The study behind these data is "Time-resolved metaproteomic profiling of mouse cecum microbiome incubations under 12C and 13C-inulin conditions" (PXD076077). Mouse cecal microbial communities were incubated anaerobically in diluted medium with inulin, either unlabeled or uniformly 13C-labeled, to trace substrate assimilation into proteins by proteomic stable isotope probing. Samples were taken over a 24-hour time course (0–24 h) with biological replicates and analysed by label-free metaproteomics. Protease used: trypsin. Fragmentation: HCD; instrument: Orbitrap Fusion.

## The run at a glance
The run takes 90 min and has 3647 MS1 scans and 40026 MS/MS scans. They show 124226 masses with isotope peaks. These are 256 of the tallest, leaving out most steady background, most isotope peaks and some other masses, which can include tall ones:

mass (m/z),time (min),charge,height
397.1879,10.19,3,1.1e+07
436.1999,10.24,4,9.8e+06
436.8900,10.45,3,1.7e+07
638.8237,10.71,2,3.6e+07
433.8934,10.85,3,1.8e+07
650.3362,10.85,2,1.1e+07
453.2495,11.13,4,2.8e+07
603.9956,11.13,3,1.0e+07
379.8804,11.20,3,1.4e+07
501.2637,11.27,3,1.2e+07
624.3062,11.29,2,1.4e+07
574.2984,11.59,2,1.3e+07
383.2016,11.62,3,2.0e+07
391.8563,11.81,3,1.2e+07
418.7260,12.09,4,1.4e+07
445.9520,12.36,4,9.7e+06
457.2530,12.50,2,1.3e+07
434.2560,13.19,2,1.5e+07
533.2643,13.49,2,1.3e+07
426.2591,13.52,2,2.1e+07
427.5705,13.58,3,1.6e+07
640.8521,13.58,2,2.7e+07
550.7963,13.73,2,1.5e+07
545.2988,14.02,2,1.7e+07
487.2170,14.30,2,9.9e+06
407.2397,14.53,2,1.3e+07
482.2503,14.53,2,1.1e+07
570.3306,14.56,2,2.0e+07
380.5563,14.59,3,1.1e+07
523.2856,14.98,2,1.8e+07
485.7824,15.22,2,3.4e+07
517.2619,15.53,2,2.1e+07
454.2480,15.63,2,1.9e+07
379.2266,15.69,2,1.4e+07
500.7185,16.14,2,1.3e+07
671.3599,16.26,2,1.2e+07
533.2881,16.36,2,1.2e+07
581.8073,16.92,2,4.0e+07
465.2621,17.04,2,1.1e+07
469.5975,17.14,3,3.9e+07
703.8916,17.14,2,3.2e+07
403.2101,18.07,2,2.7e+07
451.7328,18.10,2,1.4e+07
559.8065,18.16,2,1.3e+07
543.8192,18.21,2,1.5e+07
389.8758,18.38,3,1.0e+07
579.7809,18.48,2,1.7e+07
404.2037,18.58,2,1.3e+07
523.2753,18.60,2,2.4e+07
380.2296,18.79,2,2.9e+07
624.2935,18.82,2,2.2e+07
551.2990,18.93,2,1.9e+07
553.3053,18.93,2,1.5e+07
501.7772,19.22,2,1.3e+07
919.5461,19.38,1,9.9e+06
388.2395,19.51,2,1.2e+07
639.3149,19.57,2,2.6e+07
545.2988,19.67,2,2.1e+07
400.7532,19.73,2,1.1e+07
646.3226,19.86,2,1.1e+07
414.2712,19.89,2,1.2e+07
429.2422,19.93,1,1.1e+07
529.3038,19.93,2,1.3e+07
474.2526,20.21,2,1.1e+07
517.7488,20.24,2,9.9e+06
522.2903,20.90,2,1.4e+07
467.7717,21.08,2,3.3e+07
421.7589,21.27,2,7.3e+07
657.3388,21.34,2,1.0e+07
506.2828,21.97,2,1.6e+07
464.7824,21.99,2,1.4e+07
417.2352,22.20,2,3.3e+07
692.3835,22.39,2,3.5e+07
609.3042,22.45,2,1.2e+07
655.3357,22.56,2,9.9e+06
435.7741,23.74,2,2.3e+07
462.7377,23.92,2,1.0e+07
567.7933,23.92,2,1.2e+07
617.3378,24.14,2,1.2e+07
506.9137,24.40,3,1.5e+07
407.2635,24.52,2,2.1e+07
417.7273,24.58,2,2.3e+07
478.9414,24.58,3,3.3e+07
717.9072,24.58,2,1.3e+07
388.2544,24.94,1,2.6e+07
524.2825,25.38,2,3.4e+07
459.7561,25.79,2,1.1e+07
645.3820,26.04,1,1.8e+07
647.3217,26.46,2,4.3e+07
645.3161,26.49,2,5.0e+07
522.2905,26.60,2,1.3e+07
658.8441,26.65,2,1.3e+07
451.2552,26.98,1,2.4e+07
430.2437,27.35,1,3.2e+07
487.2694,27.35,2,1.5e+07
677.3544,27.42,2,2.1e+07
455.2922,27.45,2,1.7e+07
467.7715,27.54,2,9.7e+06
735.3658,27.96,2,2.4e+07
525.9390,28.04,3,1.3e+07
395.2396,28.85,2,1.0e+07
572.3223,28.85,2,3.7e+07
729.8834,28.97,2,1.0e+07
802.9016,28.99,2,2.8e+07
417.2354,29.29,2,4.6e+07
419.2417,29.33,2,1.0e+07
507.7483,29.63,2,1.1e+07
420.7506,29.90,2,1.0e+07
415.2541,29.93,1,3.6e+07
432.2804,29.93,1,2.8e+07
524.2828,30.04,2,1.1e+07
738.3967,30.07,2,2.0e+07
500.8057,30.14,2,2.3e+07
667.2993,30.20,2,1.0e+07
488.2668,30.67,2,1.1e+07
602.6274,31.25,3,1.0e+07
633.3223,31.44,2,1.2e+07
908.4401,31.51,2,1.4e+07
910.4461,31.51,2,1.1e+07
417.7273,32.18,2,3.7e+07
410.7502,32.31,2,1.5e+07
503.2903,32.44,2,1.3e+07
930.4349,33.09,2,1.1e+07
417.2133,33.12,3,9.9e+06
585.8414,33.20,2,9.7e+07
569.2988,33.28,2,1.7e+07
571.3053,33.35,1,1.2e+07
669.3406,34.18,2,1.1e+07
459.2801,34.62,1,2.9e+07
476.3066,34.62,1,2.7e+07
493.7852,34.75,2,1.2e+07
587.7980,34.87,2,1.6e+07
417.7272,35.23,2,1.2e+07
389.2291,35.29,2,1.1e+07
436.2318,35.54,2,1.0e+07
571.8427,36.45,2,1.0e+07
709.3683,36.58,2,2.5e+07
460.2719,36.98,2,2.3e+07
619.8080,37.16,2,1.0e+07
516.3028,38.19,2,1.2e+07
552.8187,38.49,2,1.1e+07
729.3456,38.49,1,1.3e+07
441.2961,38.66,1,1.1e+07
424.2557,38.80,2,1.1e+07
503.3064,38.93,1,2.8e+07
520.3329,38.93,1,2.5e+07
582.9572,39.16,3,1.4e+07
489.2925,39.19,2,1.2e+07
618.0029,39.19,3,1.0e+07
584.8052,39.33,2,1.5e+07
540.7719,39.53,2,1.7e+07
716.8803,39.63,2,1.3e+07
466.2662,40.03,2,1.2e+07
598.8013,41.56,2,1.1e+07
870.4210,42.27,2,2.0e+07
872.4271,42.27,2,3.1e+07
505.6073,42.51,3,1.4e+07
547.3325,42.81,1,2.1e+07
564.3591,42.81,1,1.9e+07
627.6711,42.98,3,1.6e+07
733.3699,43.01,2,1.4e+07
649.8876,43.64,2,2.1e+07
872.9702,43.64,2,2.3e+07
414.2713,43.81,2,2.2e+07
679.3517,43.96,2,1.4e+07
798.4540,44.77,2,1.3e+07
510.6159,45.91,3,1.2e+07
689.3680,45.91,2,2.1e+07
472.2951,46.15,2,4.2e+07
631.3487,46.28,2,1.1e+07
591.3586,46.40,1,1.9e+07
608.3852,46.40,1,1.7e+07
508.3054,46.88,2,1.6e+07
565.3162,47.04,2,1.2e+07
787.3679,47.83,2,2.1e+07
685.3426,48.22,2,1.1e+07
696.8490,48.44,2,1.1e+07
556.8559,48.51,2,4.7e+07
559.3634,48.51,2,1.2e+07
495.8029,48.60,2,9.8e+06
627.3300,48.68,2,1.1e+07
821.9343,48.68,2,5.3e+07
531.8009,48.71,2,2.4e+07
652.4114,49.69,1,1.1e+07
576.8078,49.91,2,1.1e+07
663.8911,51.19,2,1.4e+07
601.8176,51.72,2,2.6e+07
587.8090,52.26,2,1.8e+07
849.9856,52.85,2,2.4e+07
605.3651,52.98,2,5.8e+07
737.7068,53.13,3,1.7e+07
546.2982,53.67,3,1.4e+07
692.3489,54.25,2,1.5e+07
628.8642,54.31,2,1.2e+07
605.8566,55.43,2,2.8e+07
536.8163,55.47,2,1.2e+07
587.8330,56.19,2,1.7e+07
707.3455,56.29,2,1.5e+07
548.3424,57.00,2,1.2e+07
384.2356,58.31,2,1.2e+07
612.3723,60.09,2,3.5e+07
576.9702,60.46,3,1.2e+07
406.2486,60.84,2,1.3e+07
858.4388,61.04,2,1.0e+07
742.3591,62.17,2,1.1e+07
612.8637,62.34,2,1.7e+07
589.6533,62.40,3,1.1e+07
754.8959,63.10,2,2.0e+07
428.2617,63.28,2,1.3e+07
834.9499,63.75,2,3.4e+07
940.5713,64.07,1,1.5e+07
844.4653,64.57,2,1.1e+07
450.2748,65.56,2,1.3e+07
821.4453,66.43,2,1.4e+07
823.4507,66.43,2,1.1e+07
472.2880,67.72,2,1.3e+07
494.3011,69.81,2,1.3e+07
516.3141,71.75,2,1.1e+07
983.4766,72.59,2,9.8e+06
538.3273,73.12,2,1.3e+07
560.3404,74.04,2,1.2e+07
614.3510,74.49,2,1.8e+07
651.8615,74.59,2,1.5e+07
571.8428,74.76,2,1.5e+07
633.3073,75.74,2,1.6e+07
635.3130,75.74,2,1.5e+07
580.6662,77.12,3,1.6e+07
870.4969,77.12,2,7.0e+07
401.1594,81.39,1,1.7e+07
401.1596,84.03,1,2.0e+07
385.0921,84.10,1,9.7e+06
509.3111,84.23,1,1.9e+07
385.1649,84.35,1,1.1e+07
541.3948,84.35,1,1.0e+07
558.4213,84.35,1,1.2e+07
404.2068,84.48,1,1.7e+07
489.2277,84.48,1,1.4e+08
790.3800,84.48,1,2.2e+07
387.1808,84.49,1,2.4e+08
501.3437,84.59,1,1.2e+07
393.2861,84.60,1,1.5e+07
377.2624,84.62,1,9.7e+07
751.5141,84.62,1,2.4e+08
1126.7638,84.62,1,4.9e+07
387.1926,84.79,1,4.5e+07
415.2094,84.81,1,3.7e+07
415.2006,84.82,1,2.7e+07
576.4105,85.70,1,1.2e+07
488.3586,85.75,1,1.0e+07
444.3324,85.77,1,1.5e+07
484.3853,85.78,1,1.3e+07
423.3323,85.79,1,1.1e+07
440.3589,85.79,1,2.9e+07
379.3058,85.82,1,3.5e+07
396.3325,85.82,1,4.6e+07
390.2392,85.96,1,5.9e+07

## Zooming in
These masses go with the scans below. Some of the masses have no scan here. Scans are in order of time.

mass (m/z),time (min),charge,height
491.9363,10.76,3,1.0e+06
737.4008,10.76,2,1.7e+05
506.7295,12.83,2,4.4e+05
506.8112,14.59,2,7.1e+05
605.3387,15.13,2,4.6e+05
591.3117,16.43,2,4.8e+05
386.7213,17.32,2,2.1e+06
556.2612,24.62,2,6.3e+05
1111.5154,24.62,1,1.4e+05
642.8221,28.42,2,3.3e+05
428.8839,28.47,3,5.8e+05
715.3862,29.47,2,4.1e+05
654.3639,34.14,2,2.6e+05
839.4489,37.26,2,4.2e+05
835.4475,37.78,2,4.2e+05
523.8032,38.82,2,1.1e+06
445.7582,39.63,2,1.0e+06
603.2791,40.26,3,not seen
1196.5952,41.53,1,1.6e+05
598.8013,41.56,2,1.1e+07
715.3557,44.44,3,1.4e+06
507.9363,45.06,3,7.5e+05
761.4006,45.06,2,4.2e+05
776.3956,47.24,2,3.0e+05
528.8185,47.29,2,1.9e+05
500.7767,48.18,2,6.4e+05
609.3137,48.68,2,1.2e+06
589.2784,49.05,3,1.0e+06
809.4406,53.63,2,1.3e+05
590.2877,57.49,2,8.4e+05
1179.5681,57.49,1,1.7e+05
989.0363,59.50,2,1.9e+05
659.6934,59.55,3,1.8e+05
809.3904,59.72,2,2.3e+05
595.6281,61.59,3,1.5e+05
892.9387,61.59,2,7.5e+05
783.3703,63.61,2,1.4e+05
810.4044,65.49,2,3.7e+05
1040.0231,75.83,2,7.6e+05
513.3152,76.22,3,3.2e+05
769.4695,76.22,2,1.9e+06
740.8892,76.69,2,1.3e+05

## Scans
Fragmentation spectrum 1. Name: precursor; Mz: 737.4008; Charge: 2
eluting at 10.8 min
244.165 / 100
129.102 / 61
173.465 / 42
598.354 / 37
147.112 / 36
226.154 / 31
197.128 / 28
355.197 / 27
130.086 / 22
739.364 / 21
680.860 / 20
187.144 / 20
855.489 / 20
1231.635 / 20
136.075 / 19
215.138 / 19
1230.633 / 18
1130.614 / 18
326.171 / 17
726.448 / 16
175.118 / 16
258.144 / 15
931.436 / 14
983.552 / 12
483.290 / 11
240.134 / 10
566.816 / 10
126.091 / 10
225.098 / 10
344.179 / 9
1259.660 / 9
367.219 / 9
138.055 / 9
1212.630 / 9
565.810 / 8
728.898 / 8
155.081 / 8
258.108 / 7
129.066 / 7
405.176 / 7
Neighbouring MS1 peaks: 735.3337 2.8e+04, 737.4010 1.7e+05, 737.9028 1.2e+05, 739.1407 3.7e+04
Interpreted peaks:
- y1 +K, 147.112
- y2 +P, 244.165
- y5 +PKE, 598.354
- y6 +K, 726.448
- y7 +E, 855.489
- y8 +Q, 983.552
- y9 +F, 1130.614
- y9(2+), 565.810
- y10 +E, 1259.660
- y11(2+) +T, 680.860
- b2 +IT, 215.138
- b3 +E, 344.179
- b10, 1230.633
- y1-H2O, 129.102
- y1-NH3, 130.086
- y2-H2O, 226.154
- y3-H2O, 355.197
- y4-H2O, 483.290
- b2-H2O, 197.128
- b3-H2O, 326.171
- b10-H2O, 1212.630
- a2, 187.144
- internal EK-H2O, 240.134
- internal QE, 258.108
- internal EK, 258.144
- internal EFQ, 405.176
- b10 iso1, 1231.635
Match: ITEFQEKPKEPK
Confidence: 99%
Alternative assignments: -

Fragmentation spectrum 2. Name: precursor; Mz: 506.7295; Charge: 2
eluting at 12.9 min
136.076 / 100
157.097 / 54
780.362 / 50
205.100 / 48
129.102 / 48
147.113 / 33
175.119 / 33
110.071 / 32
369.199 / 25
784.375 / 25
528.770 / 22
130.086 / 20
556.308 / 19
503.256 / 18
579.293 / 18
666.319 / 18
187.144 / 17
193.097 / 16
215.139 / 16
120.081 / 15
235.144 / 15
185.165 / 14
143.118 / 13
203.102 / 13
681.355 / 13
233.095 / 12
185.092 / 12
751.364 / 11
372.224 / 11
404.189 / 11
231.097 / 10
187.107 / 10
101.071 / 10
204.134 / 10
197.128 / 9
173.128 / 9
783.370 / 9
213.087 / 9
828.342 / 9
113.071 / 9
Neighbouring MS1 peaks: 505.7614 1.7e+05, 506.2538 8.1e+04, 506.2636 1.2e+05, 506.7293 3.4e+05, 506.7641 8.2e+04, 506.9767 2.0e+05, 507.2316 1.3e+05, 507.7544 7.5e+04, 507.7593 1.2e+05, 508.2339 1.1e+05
Interpreted peaks:
- y1 +R, 175.119
- y3 +ND, 404.189
- y4 +V, 503.256
- y5 +Y, 666.319
- y6 +N, 780.362
- b2 +TM, 233.095
- a2, 205.100
- immonium Y, 136.076
Match: TMNYVNDR
Confidence: 99%
Alternative assignments: -

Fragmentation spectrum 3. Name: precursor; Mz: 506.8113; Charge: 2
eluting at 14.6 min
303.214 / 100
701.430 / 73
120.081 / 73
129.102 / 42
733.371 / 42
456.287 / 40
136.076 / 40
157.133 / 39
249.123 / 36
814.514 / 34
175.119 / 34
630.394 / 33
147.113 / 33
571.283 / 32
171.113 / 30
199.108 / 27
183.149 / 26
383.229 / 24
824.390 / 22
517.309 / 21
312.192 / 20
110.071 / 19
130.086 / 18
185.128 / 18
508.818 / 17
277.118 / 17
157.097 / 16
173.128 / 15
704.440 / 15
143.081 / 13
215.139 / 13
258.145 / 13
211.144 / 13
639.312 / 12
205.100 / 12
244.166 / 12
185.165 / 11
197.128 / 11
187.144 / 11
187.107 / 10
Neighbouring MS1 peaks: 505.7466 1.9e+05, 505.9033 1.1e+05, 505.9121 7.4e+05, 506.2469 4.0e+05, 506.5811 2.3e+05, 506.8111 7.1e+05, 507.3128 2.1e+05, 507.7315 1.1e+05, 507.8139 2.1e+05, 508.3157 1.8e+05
Interpreted peaks:
- y1 +R, 175.119
- y2 +K, 303.214
- y4 +VD, 517.309
- y5 +I, 630.394
- y6 +A, 701.430
- y7 +I, 814.514
- y8(2+) +P, 456.287
- b2 +TP, 199.108
- b3 +I, 312.192
- b4 +A, 383.229
- a2, 171.113
- internal IA-CO, 157.133
- internal PI-CO, 183.149
- internal IA, 185.128
- internal PI, 211.144
Match: TPIAIVDKR
Confidence: 99%
Alternative assignments: -

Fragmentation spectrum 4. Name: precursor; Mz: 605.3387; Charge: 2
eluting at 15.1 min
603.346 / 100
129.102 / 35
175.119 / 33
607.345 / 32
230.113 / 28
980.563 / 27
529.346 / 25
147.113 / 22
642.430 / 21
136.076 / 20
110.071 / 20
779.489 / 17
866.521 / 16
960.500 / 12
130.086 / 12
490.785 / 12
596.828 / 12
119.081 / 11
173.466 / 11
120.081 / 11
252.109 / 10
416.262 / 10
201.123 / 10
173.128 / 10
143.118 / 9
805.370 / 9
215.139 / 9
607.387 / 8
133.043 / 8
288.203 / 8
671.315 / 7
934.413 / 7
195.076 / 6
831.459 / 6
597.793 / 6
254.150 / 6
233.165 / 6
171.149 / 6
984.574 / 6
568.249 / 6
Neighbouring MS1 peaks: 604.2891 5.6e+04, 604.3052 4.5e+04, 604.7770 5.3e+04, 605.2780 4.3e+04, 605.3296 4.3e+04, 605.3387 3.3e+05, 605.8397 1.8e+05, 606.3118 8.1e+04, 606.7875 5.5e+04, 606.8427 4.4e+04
Interpreted peaks:
- y1 +R, 175.119
- y2 +I, 288.203
- y3 +Q, 416.262
- y4 +L, 529.346
- y5 +I, 642.430
- y6 +H, 779.489
- y7 +S, 866.521
- y8 +N, 980.563
- y8(2+), 490.785
- b2 +TQ, 230.113
- b5 +NSH, 568.249
- prec-NH3(2+), 596.828
- immonium H, 110.071
Match: TQNSHILQIR
Confidence: 99%
Alternative assignments: -

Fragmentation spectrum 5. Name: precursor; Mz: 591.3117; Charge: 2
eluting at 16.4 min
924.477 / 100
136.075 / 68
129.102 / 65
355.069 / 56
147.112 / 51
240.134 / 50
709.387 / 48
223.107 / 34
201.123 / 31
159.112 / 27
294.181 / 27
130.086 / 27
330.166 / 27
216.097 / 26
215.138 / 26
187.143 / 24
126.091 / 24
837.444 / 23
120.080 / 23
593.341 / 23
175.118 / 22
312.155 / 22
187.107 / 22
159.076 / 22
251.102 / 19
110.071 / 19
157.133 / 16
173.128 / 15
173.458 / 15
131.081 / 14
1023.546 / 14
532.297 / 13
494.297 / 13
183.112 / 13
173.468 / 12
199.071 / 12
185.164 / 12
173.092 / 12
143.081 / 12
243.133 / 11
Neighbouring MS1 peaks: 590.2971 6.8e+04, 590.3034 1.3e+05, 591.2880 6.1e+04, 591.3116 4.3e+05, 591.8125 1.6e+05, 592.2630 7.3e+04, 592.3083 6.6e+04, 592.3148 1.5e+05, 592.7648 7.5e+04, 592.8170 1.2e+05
Interpreted peaks:
- y1 +K, 147.112
- y2 +F, 294.181
- y4 +TV, 494.297
- y6 +SQ, 709.387
- y7 +Q, 837.444
- y8 +S, 924.477
- y9 +V, 1023.546
- b2 +AS, 159.076
- y1-H2O, 129.102
- y1-NH3, 130.086
- b3-H2O, 240.134
- a2, 131.081
- immonium F, 120.080
Match: ASVSQSQTVFK
Confidence: 99%
Alternative assignments: -

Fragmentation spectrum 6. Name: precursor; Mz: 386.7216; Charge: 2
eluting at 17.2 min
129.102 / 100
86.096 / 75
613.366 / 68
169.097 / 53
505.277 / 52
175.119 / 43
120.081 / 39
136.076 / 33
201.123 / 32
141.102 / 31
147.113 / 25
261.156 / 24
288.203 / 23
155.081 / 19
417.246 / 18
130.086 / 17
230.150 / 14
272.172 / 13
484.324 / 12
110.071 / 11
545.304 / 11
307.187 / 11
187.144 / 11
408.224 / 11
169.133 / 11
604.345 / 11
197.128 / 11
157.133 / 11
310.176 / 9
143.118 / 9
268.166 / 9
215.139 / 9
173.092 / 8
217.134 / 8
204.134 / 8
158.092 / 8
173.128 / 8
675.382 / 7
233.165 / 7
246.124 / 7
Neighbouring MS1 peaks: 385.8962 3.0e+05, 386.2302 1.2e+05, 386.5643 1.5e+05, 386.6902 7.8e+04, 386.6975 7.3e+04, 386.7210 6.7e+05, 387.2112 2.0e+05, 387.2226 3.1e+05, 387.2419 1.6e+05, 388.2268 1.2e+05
Interpreted peaks:
- y1 +K, 147.113
- y2 +G, 204.134
- y3 +G, 261.156
- y4 +F, 408.224
- y5 +P, 505.277
- y6 +V, 604.345
- y7 +A, 675.382
- b2 +PA, 169.097
- b3 +V, 268.166
- y1-H2O, 129.102
- y1-NH3, 130.086
- a2, 141.102
- immonium F, 120.081
Match: PAVPFGGK
Confidence: 99%
Alternative assignments: -

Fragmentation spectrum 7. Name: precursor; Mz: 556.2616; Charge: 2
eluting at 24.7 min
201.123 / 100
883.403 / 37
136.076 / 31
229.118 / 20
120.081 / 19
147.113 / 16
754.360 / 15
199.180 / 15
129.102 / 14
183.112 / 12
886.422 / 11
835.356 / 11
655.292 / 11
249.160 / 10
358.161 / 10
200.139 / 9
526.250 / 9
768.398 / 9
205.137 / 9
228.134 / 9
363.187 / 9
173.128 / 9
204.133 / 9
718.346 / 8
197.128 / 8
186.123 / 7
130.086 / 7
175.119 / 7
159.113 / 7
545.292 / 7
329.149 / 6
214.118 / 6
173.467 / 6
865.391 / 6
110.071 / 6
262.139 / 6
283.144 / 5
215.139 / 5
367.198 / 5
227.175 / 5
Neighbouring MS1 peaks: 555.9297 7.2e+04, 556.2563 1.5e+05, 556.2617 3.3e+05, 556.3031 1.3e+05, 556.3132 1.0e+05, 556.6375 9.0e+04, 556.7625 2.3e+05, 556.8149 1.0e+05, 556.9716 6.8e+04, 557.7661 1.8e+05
Interpreted peaks:
- y1 +K, 147.113
- y2 +D, 262.139
- y3 +T, 363.187
- y4 +Y, 526.250
- y5 +E, 655.292
- y6 +V, 754.360
- y7 +E, 883.403
- b2 +DI, 229.118
- b3 +E, 358.161
- y1-H2O, 129.102
- y1-NH3, 130.086
- y7-H2O, 865.391
- a2, 201.123
- immonium Y, 136.076
Match: DIEVEYTDK
Confidence: 99%
Alternative assignments: -

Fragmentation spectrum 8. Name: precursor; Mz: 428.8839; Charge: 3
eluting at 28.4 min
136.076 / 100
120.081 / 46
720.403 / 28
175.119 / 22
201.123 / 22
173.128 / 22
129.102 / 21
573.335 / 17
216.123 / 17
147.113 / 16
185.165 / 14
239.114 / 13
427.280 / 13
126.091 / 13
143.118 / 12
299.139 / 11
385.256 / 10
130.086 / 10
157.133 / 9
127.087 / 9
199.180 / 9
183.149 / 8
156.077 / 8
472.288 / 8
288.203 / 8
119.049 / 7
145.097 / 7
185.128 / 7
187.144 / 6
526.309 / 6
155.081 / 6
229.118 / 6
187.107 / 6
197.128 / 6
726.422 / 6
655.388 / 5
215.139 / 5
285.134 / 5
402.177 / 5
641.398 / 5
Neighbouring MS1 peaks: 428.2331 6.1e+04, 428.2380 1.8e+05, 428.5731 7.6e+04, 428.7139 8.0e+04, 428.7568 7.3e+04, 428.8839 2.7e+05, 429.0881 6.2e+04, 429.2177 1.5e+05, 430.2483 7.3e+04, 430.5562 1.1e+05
Interpreted peaks:
- y1 +R, 175.119
- y2 +I, 288.203
- y3 +P, 385.256
- y4 +S, 472.288
- y5 +T, 573.335
- y6 +F, 720.403
- a2, 299.139
- internal TH, 239.114
- internal HF, 285.134
- internal YTH, 402.177
- immonium F, 120.081
- immonium Y, 136.076
Match: YYTHFTSPIR
Confidence: 99%
Alternative assignments: -

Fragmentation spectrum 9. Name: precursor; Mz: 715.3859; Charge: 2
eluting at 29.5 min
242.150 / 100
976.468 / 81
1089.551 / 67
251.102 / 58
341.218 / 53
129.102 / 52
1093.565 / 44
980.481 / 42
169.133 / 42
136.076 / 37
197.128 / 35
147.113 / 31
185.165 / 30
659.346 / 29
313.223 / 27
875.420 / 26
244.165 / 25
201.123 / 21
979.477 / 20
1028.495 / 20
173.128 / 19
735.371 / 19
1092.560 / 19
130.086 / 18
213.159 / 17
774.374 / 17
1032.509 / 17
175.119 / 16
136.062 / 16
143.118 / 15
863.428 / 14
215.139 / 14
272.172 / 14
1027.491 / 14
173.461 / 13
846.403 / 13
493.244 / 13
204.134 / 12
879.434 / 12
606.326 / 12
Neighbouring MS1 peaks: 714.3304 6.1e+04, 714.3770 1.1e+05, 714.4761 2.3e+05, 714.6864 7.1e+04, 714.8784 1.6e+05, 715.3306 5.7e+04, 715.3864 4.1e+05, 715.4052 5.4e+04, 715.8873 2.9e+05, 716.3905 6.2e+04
Interpreted peaks:
- y1 +R, 175.119
- y2 +P, 272.172
- y6, 659.346
- y7 +D, 774.374
- y8 +T, 875.420
- y9 +T, 976.468
- y10 +I, 1089.551
- b3 +GAL, 242.150
- b4 +V, 341.218
- a4, 313.223
Match: GALVITTDTANTPR
Confidence: 99%
Alternative assignments: -

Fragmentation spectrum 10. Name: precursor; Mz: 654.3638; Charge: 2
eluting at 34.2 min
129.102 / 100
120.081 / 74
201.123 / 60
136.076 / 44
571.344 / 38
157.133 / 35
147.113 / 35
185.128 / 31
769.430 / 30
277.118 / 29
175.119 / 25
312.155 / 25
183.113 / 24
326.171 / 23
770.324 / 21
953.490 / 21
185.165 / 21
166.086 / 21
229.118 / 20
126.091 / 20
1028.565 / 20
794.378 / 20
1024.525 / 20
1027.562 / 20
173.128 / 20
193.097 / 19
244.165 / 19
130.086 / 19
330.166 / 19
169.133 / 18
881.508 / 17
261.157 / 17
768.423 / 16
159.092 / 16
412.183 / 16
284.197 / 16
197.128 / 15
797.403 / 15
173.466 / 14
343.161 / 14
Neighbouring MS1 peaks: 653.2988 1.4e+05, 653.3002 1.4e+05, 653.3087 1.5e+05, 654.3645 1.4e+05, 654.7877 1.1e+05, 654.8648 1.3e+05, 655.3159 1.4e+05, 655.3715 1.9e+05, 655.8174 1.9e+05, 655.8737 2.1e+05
Interpreted peaks:
- y1 +K, 147.113
- y7, 797.403
- y9 +GV, 953.490
- y10 +A, 1024.525
- b2 +AI, 185.128
- b3 +V, 284.197
- y1-H2O, 129.102
- y1-NH3, 130.086
- a2, 157.133
- immonium Y, 136.076
Match: AIVAGVTSAYVEK
Confidence: 90%
Alternative assignments: -

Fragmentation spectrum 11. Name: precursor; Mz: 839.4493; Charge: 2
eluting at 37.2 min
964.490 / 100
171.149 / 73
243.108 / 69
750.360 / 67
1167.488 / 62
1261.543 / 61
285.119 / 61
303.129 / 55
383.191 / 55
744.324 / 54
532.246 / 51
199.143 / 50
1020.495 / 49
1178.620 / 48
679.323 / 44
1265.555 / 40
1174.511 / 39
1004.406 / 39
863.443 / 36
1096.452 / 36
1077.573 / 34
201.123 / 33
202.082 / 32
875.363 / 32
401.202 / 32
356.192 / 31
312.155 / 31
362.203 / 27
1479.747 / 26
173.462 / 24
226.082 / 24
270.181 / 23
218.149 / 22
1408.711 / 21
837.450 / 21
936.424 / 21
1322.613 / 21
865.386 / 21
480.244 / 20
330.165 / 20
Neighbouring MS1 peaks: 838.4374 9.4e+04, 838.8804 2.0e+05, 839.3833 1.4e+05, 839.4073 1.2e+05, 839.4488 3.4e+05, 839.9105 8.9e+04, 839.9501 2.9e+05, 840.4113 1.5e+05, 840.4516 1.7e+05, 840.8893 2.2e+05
Interpreted peaks:
- y2 +AK, 218.149
- y4 +SG, 362.203
- y7 +STE, 679.323
- y8 +A, 750.360
- y9 +L, 863.443
- y10 +T, 964.490
- y11 +I, 1077.573
- y12 +T, 1178.620
- y14 +TE, 1408.711
- y15 +A, 1479.747
- b2 +VV, 199.143
- b3 +A, 270.181
- y2-NH3, 201.123
- a2, 171.149
- internal VATE, 401.202
Match: VVATETITLASTESGAK
Confidence: 99%
Alternative assignments: -

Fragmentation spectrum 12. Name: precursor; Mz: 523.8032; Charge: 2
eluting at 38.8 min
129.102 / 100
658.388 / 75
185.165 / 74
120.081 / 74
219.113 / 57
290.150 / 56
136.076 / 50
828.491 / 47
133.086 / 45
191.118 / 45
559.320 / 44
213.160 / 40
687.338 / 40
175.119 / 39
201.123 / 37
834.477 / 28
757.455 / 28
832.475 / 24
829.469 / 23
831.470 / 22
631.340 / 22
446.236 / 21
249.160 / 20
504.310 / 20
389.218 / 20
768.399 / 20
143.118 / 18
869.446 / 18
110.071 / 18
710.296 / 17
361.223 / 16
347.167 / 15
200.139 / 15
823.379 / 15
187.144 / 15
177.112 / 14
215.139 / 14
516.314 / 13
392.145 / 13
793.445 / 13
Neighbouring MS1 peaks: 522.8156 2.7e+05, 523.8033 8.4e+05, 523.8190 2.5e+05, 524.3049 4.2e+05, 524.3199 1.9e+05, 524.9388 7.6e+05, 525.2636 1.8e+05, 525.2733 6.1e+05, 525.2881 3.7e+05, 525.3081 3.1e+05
Interpreted peaks:
- y1 +R, 175.119
- y3 +GD, 347.167
- y4 +V, 446.236
- y5 +I, 559.320
- y6 +V, 658.388
- y8 +AV, 828.491
- b2 +FA, 219.113
- b3 +A, 290.150
- b4 +V, 389.218
- b8, 757.455
- a2, 191.118
- a4, 361.223
- internal VI-CO, 185.165
- internal VI, 213.160
- immonium F, 120.081
Match: FAAVVIVGDR
Confidence: 99%
Alternative assignments: -

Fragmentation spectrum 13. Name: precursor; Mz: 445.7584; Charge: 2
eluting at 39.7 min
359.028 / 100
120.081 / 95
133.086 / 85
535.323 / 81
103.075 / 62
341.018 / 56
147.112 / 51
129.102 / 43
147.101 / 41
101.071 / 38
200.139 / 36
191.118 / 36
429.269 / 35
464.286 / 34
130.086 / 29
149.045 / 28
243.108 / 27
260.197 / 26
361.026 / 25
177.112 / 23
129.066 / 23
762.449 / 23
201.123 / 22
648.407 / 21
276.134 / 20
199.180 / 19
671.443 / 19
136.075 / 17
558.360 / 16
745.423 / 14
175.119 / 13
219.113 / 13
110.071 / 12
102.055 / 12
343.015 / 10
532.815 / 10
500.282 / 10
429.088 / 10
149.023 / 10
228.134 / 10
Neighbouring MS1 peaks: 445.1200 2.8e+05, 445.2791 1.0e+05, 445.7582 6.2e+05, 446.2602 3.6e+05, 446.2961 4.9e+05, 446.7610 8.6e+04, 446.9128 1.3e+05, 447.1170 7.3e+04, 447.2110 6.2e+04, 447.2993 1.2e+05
Interpreted peaks:
- y1 +K, 147.112
- y2 +L, 260.197
- y4 +GF, 464.286
- y5 +A, 535.323
- y6 +I, 648.407
- y7 +N, 762.449
- b2 +GA, 129.066
- b3 +N, 243.108
- y1-H2O, 129.102
- y1-NH3, 130.086
- y7-NH3, 745.423
- a2, 101.071
- internal AGF, 276.134
- immonium F, 120.081
Match: GANIAGFLK
Confidence: 98%
Alternative assignments: -

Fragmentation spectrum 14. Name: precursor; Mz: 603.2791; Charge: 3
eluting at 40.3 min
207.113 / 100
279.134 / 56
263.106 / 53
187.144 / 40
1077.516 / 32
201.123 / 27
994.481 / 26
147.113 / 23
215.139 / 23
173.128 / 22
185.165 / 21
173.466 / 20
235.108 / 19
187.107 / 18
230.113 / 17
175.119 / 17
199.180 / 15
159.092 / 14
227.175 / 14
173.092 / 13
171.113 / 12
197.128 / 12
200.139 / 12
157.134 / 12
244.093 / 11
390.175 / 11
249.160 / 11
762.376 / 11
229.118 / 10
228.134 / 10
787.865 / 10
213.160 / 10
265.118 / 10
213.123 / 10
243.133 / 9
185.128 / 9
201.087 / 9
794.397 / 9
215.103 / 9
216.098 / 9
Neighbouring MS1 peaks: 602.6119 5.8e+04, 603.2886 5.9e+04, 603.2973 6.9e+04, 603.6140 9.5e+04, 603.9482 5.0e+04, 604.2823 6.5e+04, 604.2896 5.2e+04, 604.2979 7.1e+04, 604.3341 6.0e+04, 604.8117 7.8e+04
Interpreted peaks:
- y1 +K, 147.113
- y6, 762.376
- b2 +SF, 235.108
- a2, 207.113
- immonium W, 159.092
Match: SFEENLADHTAEWQK isolated at M+3
Confidence: 40%
Alternative assignments: -

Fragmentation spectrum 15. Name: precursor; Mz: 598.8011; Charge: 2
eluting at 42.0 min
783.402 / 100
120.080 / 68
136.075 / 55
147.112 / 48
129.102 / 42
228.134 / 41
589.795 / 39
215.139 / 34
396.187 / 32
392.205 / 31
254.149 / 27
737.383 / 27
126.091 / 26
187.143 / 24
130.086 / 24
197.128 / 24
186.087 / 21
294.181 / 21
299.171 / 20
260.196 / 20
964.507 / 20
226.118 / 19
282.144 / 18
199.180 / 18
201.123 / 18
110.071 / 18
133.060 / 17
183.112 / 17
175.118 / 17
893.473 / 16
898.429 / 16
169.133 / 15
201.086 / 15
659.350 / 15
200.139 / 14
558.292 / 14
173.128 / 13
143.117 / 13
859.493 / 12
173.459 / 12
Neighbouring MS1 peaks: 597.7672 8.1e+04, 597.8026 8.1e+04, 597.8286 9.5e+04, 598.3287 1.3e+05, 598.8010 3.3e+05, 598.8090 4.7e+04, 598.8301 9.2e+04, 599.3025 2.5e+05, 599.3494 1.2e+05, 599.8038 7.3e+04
Interpreted peaks:
- y1 +K, 147.112
- y2 +F, 294.181
- y4 +TY, 558.292
- y6 +PQ, 783.402
- y6(2+), 392.205
- y7 +D, 898.429
- b2 +QG, 186.087
- b3 +I, 299.171
- y1-H2O, 129.102
- y1-NH3, 130.086
- b3-NH3, 282.144
- b4-H2O, 396.187
- prec-H2O(2+), 589.795
- internal PQ, 226.118
- immonium F, 120.080
- immonium Y, 136.075
Match: QGIDPQTYFK
Confidence: 99%
Alternative assignments: -

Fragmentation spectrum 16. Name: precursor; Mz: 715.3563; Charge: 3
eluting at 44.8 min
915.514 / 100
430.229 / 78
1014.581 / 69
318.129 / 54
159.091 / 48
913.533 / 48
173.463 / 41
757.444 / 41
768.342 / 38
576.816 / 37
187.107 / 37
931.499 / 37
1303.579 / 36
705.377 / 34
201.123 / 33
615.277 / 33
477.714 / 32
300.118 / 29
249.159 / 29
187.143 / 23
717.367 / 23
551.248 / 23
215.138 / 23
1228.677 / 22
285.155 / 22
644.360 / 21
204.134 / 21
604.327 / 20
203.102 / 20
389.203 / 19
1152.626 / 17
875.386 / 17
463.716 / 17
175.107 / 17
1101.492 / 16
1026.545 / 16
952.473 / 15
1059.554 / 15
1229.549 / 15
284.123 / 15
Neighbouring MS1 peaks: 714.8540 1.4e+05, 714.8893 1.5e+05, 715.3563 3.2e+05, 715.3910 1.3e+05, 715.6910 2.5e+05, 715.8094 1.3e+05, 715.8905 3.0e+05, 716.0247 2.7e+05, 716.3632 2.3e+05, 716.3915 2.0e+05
Interpreted peaks:
- y6, 604.327
- y7 +T, 705.377
- y9 +PL, 915.514
- b7, 768.342
- b8(2+) +W, 477.714
- b9 +F, 1101.492
- b9(2+), 551.248
- b10 +Q, 1229.549
- b10(2+), 615.277
- y4-H2O, 430.229
- y10-NH3, 1026.545
- immonium W, 159.091
Match: GATHYTHWFQPLTGVTAEK
Confidence: 90%
Alternative assignments: -

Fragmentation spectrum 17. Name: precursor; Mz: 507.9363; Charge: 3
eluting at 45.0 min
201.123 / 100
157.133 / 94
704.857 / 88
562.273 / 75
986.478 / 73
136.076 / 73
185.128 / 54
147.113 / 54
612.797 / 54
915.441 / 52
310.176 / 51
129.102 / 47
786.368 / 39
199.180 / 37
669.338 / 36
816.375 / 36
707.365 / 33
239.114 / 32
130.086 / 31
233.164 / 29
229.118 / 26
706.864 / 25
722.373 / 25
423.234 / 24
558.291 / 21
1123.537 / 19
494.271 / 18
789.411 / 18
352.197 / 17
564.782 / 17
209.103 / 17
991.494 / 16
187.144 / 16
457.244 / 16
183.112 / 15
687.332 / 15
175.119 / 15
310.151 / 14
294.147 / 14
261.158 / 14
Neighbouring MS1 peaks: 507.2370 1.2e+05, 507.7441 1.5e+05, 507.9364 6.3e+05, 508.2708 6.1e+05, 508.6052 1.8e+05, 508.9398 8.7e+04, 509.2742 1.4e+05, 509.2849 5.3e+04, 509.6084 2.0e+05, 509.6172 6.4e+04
Interpreted peaks:
- y1 +K, 147.113
- y2 +Y, 310.176
- y3 +F, 457.244
- y4 +T, 558.291
- y5 +E, 687.332
- y6 +E, 816.375
- y7 +V, 915.441
- y8 +A, 986.478
- y9 +H, 1123.537
- y9(2+), 562.273
- y10(2+) +T, 612.797
- y11(2+) +I, 669.338
- y12(2+) +A, 704.857
- b2 +IA, 185.128
- y1-H2O, 129.102
- y1-NH3, 130.086
- a2, 157.133
- internal VE-CO, 201.123
- internal HA, 209.103
- internal VE, 229.118
- internal TH, 239.114
- internal THA, 310.151
- internal ITH, 352.197
- internal AITH, 423.234
- immonium Y, 136.076
Match: IAITHAVEETFYK
Confidence: 99%
Alternative assignments: -

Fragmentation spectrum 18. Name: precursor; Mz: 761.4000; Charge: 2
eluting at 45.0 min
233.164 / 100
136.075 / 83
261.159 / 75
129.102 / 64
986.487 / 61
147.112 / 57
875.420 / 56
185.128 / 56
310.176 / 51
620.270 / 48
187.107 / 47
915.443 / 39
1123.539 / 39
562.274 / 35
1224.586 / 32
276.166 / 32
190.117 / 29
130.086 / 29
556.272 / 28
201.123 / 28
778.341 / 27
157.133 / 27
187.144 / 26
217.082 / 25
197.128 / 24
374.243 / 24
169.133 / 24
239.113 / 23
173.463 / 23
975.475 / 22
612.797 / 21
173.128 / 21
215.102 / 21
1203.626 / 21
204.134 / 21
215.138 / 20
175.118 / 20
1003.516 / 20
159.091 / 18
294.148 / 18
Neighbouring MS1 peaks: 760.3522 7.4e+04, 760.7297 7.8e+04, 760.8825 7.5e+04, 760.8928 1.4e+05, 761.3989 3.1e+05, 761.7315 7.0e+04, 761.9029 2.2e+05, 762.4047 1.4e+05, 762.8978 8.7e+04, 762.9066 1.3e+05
The same neutral mass as scan 17, at another charge and at about the same time. Recurring here: that scan's b2, y1, y2, y7, y8, y9, y9(2+) and y10(2+).
Interpreted peaks:
- y1 +K, 147.112
- y2 +Y, 310.176
- y7, 915.443
- y8 +A, 986.487
- y9 +H, 1123.539
- y9(2+), 562.274
- y10 +T, 1224.586
- y10(2+), 612.797
- b2 +IA, 185.128
- y1-H2O, 129.102
- y1-NH3, 130.086
- a2, 157.133
- immonium Y, 136.075
Match: IAITHAVEETFYK
Confidence: 99%
Alternative assignments: -

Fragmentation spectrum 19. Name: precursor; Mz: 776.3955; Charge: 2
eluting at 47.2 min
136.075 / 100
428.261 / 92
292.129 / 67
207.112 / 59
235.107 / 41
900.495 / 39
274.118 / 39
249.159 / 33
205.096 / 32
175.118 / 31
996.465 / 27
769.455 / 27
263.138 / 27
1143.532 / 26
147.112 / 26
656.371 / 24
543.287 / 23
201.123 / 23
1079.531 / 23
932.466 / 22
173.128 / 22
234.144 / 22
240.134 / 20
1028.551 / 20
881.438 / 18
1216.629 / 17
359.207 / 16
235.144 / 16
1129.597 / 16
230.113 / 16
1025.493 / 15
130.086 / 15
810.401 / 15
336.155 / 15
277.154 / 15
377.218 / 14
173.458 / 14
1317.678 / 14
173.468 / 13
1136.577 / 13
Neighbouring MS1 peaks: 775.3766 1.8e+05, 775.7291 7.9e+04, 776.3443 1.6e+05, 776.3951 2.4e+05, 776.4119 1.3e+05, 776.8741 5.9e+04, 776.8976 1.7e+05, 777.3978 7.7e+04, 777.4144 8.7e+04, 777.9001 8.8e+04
Interpreted peaks:
- y1 +R, 175.118
- y4 +GPV, 428.261
- y5 +D, 543.287
- y6 +L, 656.371
- y7 +L, 769.455
- y8 +M, 900.495
- y9 +Q, 1028.551
- y10 +T, 1129.597
- y11 +S, 1216.629
- y12 +T, 1317.678
- b2 +AY, 235.107
- b3 +T, 336.155
- a2, 207.112
- internal TQ, 230.113
- immonium Y, 136.075
Match: AYTSTQMLLDGPVR
Confidence: 99%
Alternative assignments: -

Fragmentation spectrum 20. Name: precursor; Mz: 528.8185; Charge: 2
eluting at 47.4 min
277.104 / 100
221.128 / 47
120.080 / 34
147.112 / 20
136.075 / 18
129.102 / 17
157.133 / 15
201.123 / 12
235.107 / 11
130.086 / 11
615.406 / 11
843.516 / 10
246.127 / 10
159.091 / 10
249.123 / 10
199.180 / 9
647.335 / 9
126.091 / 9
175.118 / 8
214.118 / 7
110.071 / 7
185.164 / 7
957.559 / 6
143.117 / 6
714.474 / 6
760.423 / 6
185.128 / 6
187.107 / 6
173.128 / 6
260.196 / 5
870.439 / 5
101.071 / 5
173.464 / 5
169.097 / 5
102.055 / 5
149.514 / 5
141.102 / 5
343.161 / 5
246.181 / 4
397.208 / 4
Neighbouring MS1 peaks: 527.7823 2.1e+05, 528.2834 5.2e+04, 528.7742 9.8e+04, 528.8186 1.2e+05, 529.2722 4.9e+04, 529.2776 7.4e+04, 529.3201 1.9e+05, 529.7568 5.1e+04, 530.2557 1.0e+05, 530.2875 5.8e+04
Interpreted peaks:
- y1 +K, 147.112
- y2 +I, 260.196
- y5 +LEI, 615.406
- y6 +V, 714.474
- y7 +E, 843.516
- y8 +N, 957.559
- b2 +VN, 214.118
- b3 +E, 343.161
- y1-H2O, 129.102
- y1-NH3, 130.086
- immonium E, 102.055
Match: VNEVLEIIK
Confidence: 99%
Alternative assignments: -

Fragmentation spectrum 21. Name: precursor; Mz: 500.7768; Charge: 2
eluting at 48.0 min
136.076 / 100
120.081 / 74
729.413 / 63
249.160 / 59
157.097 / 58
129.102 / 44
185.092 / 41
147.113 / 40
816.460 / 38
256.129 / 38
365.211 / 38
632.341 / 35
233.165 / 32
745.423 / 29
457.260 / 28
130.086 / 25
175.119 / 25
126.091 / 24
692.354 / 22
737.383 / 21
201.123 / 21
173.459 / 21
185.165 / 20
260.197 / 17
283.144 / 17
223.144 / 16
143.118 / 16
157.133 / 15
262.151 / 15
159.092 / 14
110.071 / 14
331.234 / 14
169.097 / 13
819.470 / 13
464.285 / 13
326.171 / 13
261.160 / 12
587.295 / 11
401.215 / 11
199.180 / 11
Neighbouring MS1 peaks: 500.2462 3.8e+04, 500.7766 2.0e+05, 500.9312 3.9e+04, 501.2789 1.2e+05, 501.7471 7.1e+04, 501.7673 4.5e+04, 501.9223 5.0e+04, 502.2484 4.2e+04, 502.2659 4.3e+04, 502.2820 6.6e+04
Interpreted peaks:
- y1 +K, 147.113
- y2 +I, 260.197
- y3 +A, 331.234
- y5 +WD, 632.341
- y6 +L, 745.423
- y7 +A, 816.460
- y8(2+) +P, 457.260
- b2 +SP, 185.092
- b3 +A, 256.129
- y1-H2O, 129.102
- y1-NH3, 130.086
- a2, 157.097
- immonium W, 159.092
Match: SPALWDAIK
Confidence: 99%
Alternative assignments: -

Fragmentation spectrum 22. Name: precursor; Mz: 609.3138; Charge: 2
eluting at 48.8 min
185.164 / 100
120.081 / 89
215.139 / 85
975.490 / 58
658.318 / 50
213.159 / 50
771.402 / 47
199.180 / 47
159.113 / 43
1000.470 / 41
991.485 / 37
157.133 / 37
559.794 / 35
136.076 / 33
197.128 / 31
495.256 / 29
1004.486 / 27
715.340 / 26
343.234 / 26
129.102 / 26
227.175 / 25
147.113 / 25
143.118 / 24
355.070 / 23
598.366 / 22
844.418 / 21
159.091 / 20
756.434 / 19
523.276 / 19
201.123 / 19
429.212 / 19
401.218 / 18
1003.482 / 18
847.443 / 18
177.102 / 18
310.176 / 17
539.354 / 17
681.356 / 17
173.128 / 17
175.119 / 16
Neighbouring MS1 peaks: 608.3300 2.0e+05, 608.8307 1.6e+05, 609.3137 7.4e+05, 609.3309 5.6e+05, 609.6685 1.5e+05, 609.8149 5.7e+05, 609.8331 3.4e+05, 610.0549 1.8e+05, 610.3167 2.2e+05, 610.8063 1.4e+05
Interpreted peaks:
- y1 +K, 147.113
- y2 +Y, 310.176
- y4 +GQ, 495.256
- y5 +Y, 658.318
- y6 +L, 771.402
- y8 +GF, 975.490
- y1-H2O, 129.102
- b4-H2O, 429.212
- a2, 215.139
- immonium F, 120.081
- immonium Y, 136.076
Match: EIGFLYGQYK
Confidence: 99%
Alternative assignments: -

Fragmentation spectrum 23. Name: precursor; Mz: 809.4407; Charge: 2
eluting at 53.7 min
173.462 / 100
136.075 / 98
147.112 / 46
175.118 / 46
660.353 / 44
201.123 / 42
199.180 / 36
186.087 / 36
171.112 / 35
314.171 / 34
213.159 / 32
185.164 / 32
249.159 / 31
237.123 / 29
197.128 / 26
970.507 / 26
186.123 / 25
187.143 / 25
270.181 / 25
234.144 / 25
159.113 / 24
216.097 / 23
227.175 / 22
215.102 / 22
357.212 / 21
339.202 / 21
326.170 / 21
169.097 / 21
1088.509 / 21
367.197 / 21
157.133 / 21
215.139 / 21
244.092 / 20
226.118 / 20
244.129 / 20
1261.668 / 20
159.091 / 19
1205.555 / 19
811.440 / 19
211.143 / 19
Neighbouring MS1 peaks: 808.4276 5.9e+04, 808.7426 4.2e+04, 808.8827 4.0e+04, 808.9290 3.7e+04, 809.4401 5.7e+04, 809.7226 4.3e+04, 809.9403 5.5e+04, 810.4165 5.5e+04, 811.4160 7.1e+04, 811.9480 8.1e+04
Interpreted peaks:
- y1 +K, 147.112
- y2 +S, 234.144
- y6, 660.353
- y11, 1261.668
- b2 +KD, 244.129
- b3 +L, 357.212
- b2-H2O, 226.118
- b3-H2O, 339.202
- internal DLP, 326.170
- immonium Y, 136.075
Match: KDLPDILYPTLDSK
Confidence: 90%
Alternative assignments: -

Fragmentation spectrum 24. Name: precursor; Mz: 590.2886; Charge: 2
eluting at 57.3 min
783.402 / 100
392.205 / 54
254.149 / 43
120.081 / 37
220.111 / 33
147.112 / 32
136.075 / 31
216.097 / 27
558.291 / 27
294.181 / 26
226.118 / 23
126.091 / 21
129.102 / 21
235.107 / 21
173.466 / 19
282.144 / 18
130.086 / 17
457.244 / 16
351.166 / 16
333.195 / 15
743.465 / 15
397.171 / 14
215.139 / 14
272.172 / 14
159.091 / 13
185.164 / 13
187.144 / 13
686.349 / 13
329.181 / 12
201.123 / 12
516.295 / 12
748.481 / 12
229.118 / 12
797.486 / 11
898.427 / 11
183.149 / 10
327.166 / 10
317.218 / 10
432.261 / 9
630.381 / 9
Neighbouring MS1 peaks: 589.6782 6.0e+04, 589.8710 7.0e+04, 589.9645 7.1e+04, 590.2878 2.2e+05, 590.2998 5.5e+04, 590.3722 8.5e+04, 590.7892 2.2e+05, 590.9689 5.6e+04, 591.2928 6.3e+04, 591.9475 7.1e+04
Compared with scan 15, this peptide measures about 17.03 Da lighter. The peaks in common include scan 15's y1, y2, y4, y6, y6(2+) and y7. Moved by the same mass: that scan's b3 to 282.144.
Interpreted peaks:
- y1 +K, 147.112
- y2 +F, 294.181
- y3 +Y, 457.244
- y4 +T, 558.291
- y5 +Q, 686.349
- y6 +P, 783.402
- y6(2+), 392.205
- y7 +D, 898.427
- b3 +(pyro)-QGI, 282.144
- b4 +D, 397.171
- y1-H2O, 129.102
- y1-NH3, 130.086
- a3, 254.149
- internal ID-CO, 201.123
- internal PQ, 226.118
- internal ID, 229.118
- internal PQT, 327.166
- immonium F, 120.081
- immonium Y, 136.075
Match: (pyro)-QGIDPQTYFK
Confidence: 99%
Alternative assignments: -

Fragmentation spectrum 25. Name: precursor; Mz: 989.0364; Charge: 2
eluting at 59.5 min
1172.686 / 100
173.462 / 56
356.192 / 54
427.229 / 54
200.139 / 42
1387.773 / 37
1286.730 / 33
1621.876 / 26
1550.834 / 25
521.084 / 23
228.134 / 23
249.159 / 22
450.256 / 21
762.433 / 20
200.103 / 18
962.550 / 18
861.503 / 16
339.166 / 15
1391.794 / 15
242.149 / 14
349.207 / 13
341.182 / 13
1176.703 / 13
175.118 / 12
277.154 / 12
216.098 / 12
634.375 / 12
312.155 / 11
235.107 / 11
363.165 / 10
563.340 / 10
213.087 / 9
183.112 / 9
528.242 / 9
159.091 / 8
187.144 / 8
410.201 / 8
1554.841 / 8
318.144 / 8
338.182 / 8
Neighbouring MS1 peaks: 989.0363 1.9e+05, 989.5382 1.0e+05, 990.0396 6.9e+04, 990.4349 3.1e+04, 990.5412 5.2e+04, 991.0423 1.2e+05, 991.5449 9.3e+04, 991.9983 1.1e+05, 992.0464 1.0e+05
Interpreted peaks:
- y3 +TTK, 349.207
- y4 +T, 450.256
- y5 +L, 563.340
- y6 +A, 634.375
- y7 +Q, 762.433
- y8 +V, 861.503
- y9 +T, 962.550
- y11 +PL, 1172.686
- y12 +N, 1286.730
- y13 +T, 1387.773
- y14 +Y, 1550.834
- y15 +A, 1621.876
- b2 +NL, 228.134
- b3 +Q, 356.192
- b4 +A, 427.229
- b3-H2O, 338.182
- b3-NH3, 339.166
- b4-NH3, 410.201
- a2, 200.139
- internal QA, 200.103
- internal TN, 216.098
- internal AY, 235.107
- internal LQ, 242.149
- internal QAY, 363.165
Match: NLQAYTNPLTVQALTTTK
Confidence: 99%
Alternative assignments: -

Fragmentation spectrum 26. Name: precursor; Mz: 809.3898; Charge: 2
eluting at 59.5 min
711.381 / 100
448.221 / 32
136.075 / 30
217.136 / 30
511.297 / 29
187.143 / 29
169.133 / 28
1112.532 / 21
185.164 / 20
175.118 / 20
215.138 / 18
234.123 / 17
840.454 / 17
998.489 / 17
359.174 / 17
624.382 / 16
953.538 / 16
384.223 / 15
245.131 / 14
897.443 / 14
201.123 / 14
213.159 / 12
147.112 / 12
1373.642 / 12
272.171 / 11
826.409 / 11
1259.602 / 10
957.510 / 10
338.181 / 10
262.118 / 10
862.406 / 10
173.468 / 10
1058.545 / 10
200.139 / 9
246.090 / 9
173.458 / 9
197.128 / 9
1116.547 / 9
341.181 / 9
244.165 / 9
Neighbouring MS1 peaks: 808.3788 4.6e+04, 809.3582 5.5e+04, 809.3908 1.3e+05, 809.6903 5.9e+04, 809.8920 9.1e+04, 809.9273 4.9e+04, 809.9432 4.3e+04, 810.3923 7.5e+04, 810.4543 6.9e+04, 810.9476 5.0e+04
Interpreted peaks:
- y1 +R, 175.118
- y2 +Y, 338.181
- y5 +PLY, 711.381
- y6 +D, 826.409
- y7 +A, 897.443
- y8 +T, 998.489
- y9 +N, 1112.532
- y10 +F, 1259.602
- y11 +N, 1373.642
- b2 +IM, 245.131
- b3 +N, 359.174
- a2, 217.136
- internal NF-CO, 234.123
- internal MN, 246.090
- internal NF, 262.118
- immonium Y, 136.075
Match: IMNFNTADPLYYR
Confidence: 99%
Alternative assignments: -

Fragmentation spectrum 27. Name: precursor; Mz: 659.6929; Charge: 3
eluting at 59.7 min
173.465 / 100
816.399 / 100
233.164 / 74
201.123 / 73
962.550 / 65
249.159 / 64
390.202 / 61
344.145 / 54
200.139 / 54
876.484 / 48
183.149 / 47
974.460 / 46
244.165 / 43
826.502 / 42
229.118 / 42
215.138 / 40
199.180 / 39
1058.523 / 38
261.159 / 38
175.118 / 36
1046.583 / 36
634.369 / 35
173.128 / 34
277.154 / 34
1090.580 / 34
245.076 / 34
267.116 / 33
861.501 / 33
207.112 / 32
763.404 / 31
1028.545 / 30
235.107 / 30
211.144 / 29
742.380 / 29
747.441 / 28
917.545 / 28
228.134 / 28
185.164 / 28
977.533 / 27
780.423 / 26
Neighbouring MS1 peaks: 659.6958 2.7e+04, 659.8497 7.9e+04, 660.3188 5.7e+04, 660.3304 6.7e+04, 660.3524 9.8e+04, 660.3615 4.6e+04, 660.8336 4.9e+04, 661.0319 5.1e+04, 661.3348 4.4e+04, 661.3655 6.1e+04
The same neutral mass as scan 25, in a different charge state and at about the same time. Recurring here: that scan's b2, y6, y8 and y9.
Interpreted peaks:
- y6, 634.369
- y8 +VQ, 861.501
- y9 +T, 962.550
- b2 +NL, 228.134
- a2, 200.139
Match: NLQAYTNPLTVQALTTTK
Confidence: 60%
Alternative assignments: -

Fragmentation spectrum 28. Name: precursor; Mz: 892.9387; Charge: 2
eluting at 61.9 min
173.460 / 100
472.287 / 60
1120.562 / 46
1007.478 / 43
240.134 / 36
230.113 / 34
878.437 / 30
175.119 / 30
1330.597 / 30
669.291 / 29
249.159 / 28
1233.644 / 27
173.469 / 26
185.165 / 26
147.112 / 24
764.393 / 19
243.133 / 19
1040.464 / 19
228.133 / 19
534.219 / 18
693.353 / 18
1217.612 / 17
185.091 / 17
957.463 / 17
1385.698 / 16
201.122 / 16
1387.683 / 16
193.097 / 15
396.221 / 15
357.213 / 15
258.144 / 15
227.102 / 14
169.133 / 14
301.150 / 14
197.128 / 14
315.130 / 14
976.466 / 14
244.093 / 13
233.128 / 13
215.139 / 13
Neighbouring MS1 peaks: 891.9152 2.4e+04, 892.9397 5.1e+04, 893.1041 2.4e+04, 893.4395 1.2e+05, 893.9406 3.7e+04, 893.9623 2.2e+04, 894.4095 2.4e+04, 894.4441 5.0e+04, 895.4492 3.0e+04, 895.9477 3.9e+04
Interpreted peaks:
- y1 +R, 175.119
- y4 +PSL, 472.287
- y6 +YE, 764.393
- y7 +N, 878.437
- y8 +E, 1007.478
- y9 +L, 1120.562
- y10 +L, 1233.644
- b5-H2O, 534.219
- a2, 193.097
Match: GYTTELLENYEPSLR
Confidence: 99%
Alternative assignments: -

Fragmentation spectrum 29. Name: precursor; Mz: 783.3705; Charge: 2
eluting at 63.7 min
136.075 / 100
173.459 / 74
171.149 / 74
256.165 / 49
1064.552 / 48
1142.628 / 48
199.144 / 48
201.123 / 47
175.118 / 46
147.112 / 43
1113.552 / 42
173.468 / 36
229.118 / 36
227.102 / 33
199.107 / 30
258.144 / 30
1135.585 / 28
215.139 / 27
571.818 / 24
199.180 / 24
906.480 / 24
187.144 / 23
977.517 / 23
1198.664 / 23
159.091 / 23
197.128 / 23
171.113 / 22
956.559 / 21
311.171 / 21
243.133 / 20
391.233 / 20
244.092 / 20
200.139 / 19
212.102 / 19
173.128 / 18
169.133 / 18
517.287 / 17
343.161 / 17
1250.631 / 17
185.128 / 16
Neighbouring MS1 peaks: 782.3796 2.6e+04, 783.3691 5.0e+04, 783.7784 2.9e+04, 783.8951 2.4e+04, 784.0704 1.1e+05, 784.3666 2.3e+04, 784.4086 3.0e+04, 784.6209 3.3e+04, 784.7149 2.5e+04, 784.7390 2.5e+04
Interpreted peaks:
- y1 +R, 175.118
- y4 +GWV, 517.287
- y7 +EFL, 906.480
- y8 +A, 977.517
- y9 +S, 1064.552
- y10 +A, 1135.585
- immonium W, 159.091
Match: GGSNDASAEFLGWVR
Confidence: 99%
Alternative assignments: -

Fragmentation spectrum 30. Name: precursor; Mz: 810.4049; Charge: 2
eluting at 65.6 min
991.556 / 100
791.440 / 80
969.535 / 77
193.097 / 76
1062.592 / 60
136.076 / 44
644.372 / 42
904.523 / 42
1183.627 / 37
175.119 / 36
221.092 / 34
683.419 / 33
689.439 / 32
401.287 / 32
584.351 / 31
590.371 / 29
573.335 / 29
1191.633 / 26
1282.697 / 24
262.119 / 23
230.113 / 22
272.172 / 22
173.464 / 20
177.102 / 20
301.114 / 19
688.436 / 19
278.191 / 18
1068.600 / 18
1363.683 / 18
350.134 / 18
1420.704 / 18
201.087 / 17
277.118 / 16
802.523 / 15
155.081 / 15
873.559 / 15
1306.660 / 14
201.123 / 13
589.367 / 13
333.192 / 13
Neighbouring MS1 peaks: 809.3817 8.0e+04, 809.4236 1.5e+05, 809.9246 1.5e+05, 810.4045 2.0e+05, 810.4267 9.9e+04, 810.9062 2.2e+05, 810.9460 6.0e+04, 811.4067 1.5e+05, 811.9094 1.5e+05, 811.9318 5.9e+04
Interpreted peaks:
- y1 +R, 175.119
- y3 +LL, 401.287
- y5 +GD, 573.335
- y6 +A, 644.372
- y7 +F, 791.440
- y8 +L, 904.523
- y9 +S, 991.556
- y10 +A, 1062.592
- y11 +E, 1191.633
- y12 +D, 1306.660
- y13 +G, 1363.683
- y14 +G, 1420.704
- internal EA, 201.087
- internal SL, 201.123
- internal AGGD, 301.114
Match: GAAGGDEASLFAGDLLR
Confidence: 99%
Alternative assignments: -

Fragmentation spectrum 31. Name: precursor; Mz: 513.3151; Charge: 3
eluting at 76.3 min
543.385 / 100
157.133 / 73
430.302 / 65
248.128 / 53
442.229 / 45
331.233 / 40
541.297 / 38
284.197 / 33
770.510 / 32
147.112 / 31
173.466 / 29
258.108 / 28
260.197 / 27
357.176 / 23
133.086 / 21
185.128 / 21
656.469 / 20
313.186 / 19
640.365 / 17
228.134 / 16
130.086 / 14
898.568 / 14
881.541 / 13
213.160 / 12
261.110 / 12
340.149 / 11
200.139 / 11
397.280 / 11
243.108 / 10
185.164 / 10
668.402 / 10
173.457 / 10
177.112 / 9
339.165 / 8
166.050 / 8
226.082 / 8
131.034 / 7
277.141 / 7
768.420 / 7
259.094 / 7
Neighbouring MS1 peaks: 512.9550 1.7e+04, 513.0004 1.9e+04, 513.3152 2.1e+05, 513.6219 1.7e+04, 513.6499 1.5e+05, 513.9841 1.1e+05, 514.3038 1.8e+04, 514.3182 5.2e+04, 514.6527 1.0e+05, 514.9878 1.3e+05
Interpreted peaks:
- y1 +K, 147.112
- y2 +I, 260.197
- y3 +A, 331.233
- y4 +V, 430.302
- y5 +I, 543.385
- y6 +I, 656.469
- y7 +N, 770.510
- y8 +Q, 898.568
- b2 +AI, 185.128
- b3 +Q, 313.186
- b4 +E, 442.229
- b5 +V, 541.297
- b6 +V, 640.365
- b7 +Q, 768.420
- y1-NH3, 130.086
- y8-NH3, 881.541
- y12-H2O(2+), 668.402
- a2, 157.133
- internal IV-CO, 185.164
- internal VQ-CO, 200.139
- internal IV, 213.160
- internal VQ, 228.134
- internal QN, 243.108
- internal QE, 258.108
- internal IVA, 284.197
- internal QEV-H2O, 339.165
- internal QEV, 357.176
- internal IIVA, 397.280
Match: AIQEVVQNIIVAIK
Confidence: 99%
Alternative assignments: -

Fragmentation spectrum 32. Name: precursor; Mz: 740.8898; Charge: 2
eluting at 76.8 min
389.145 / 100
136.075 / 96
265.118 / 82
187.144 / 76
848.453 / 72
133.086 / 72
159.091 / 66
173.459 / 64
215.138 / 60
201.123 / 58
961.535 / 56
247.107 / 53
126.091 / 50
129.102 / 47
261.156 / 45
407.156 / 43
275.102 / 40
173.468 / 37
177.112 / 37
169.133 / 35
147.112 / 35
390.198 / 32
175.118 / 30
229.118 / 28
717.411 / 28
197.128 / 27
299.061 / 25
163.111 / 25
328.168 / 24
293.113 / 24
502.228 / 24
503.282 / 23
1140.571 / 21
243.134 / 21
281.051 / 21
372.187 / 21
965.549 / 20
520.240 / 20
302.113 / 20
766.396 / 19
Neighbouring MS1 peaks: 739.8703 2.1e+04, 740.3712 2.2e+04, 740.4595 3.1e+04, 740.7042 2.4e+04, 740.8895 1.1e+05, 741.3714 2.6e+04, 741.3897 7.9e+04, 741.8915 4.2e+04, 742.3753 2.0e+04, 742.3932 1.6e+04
Interpreted peaks:
- y1 +K, 147.112
- y2 +N, 261.156
- y3 +E, 390.198
- y4 +I, 503.282
- y6 +TL, 717.411
- y7 +M, 848.453
- y8 +L, 961.535
- b2 +EY, 293.113
- b3 +N, 407.156
- b4 +L, 520.240
- y1-H2O, 129.102
- y3-H2O, 372.187
- b2-H2O, 275.102
- b3-H2O, 389.145
- b4-H2O, 502.228
- a2, 265.118
- internal TL-CO, 187.144
- internal TL-H2O, 197.128
- internal TL, 215.138
- internal IE, 243.134
- immonium Y, 136.075
Match: EYNLLMTLIENK
Confidence: 99%
Alternative assignments: -

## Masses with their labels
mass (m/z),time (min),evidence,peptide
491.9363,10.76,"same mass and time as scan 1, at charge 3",ITEFQEKPKEPK
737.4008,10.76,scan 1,ITEFQEKPKEPK
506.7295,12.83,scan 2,TMNYVNDR
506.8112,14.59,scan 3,TPIAIVDKR
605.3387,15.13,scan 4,TQNSHILQIR
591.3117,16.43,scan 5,ASVSQSQTVFK
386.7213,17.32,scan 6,PAVPFGGK
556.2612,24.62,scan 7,DIEVEYTDK
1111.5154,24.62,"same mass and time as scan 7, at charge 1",DIEVEYTDK
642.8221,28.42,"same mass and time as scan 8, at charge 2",YYTHFTSPIR
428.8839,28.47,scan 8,YYTHFTSPIR
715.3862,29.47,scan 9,GALVITTDTANTPR
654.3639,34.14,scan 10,AIVAGVTSAYVEK
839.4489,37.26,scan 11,VVATETITLASTESGAK
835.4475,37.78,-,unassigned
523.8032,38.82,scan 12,FAAVVIVGDR
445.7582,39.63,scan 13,GANIAGFLK
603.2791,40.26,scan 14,SFEENLADHTAEWQK isolated at M+3 (only a guess)
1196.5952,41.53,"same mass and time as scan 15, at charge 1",QGIDPQTYFK
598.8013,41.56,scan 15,QGIDPQTYFK
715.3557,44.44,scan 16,GATHYTHWFQPLTGVTAEK
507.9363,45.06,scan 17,IAITHAVEETFYK
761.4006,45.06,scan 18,IAITHAVEETFYK
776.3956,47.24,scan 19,AYTSTQMLLDGPVR
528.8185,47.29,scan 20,VNEVLEIIK
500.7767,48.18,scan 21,SPALWDAIK
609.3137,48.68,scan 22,EIGFLYGQYK
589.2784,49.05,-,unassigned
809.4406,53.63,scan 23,KDLPDILYPTLDSK
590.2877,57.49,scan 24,(pyro)-QGIDPQTYFK
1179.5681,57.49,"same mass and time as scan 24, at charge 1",(pyro)-QGIDPQTYFK
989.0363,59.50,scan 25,NLQAYTNPLTVQALTTTK
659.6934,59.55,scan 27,NLQAYTNPLTVQALTTTK (uncertain)
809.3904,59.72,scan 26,IMNFNTADPLYYR
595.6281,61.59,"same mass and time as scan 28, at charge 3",GYTTELLENYEPSLR
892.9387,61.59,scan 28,GYTTELLENYEPSLR
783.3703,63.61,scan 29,GGSNDASAEFLGWVR
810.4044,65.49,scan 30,GAAGGDEASLFAGDLLR
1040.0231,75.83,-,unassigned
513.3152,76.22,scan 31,AIQEVVQNIIVAIK
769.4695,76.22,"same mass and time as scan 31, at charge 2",AIQEVVQNIIVAIK
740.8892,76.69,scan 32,EYNLLMTLIENK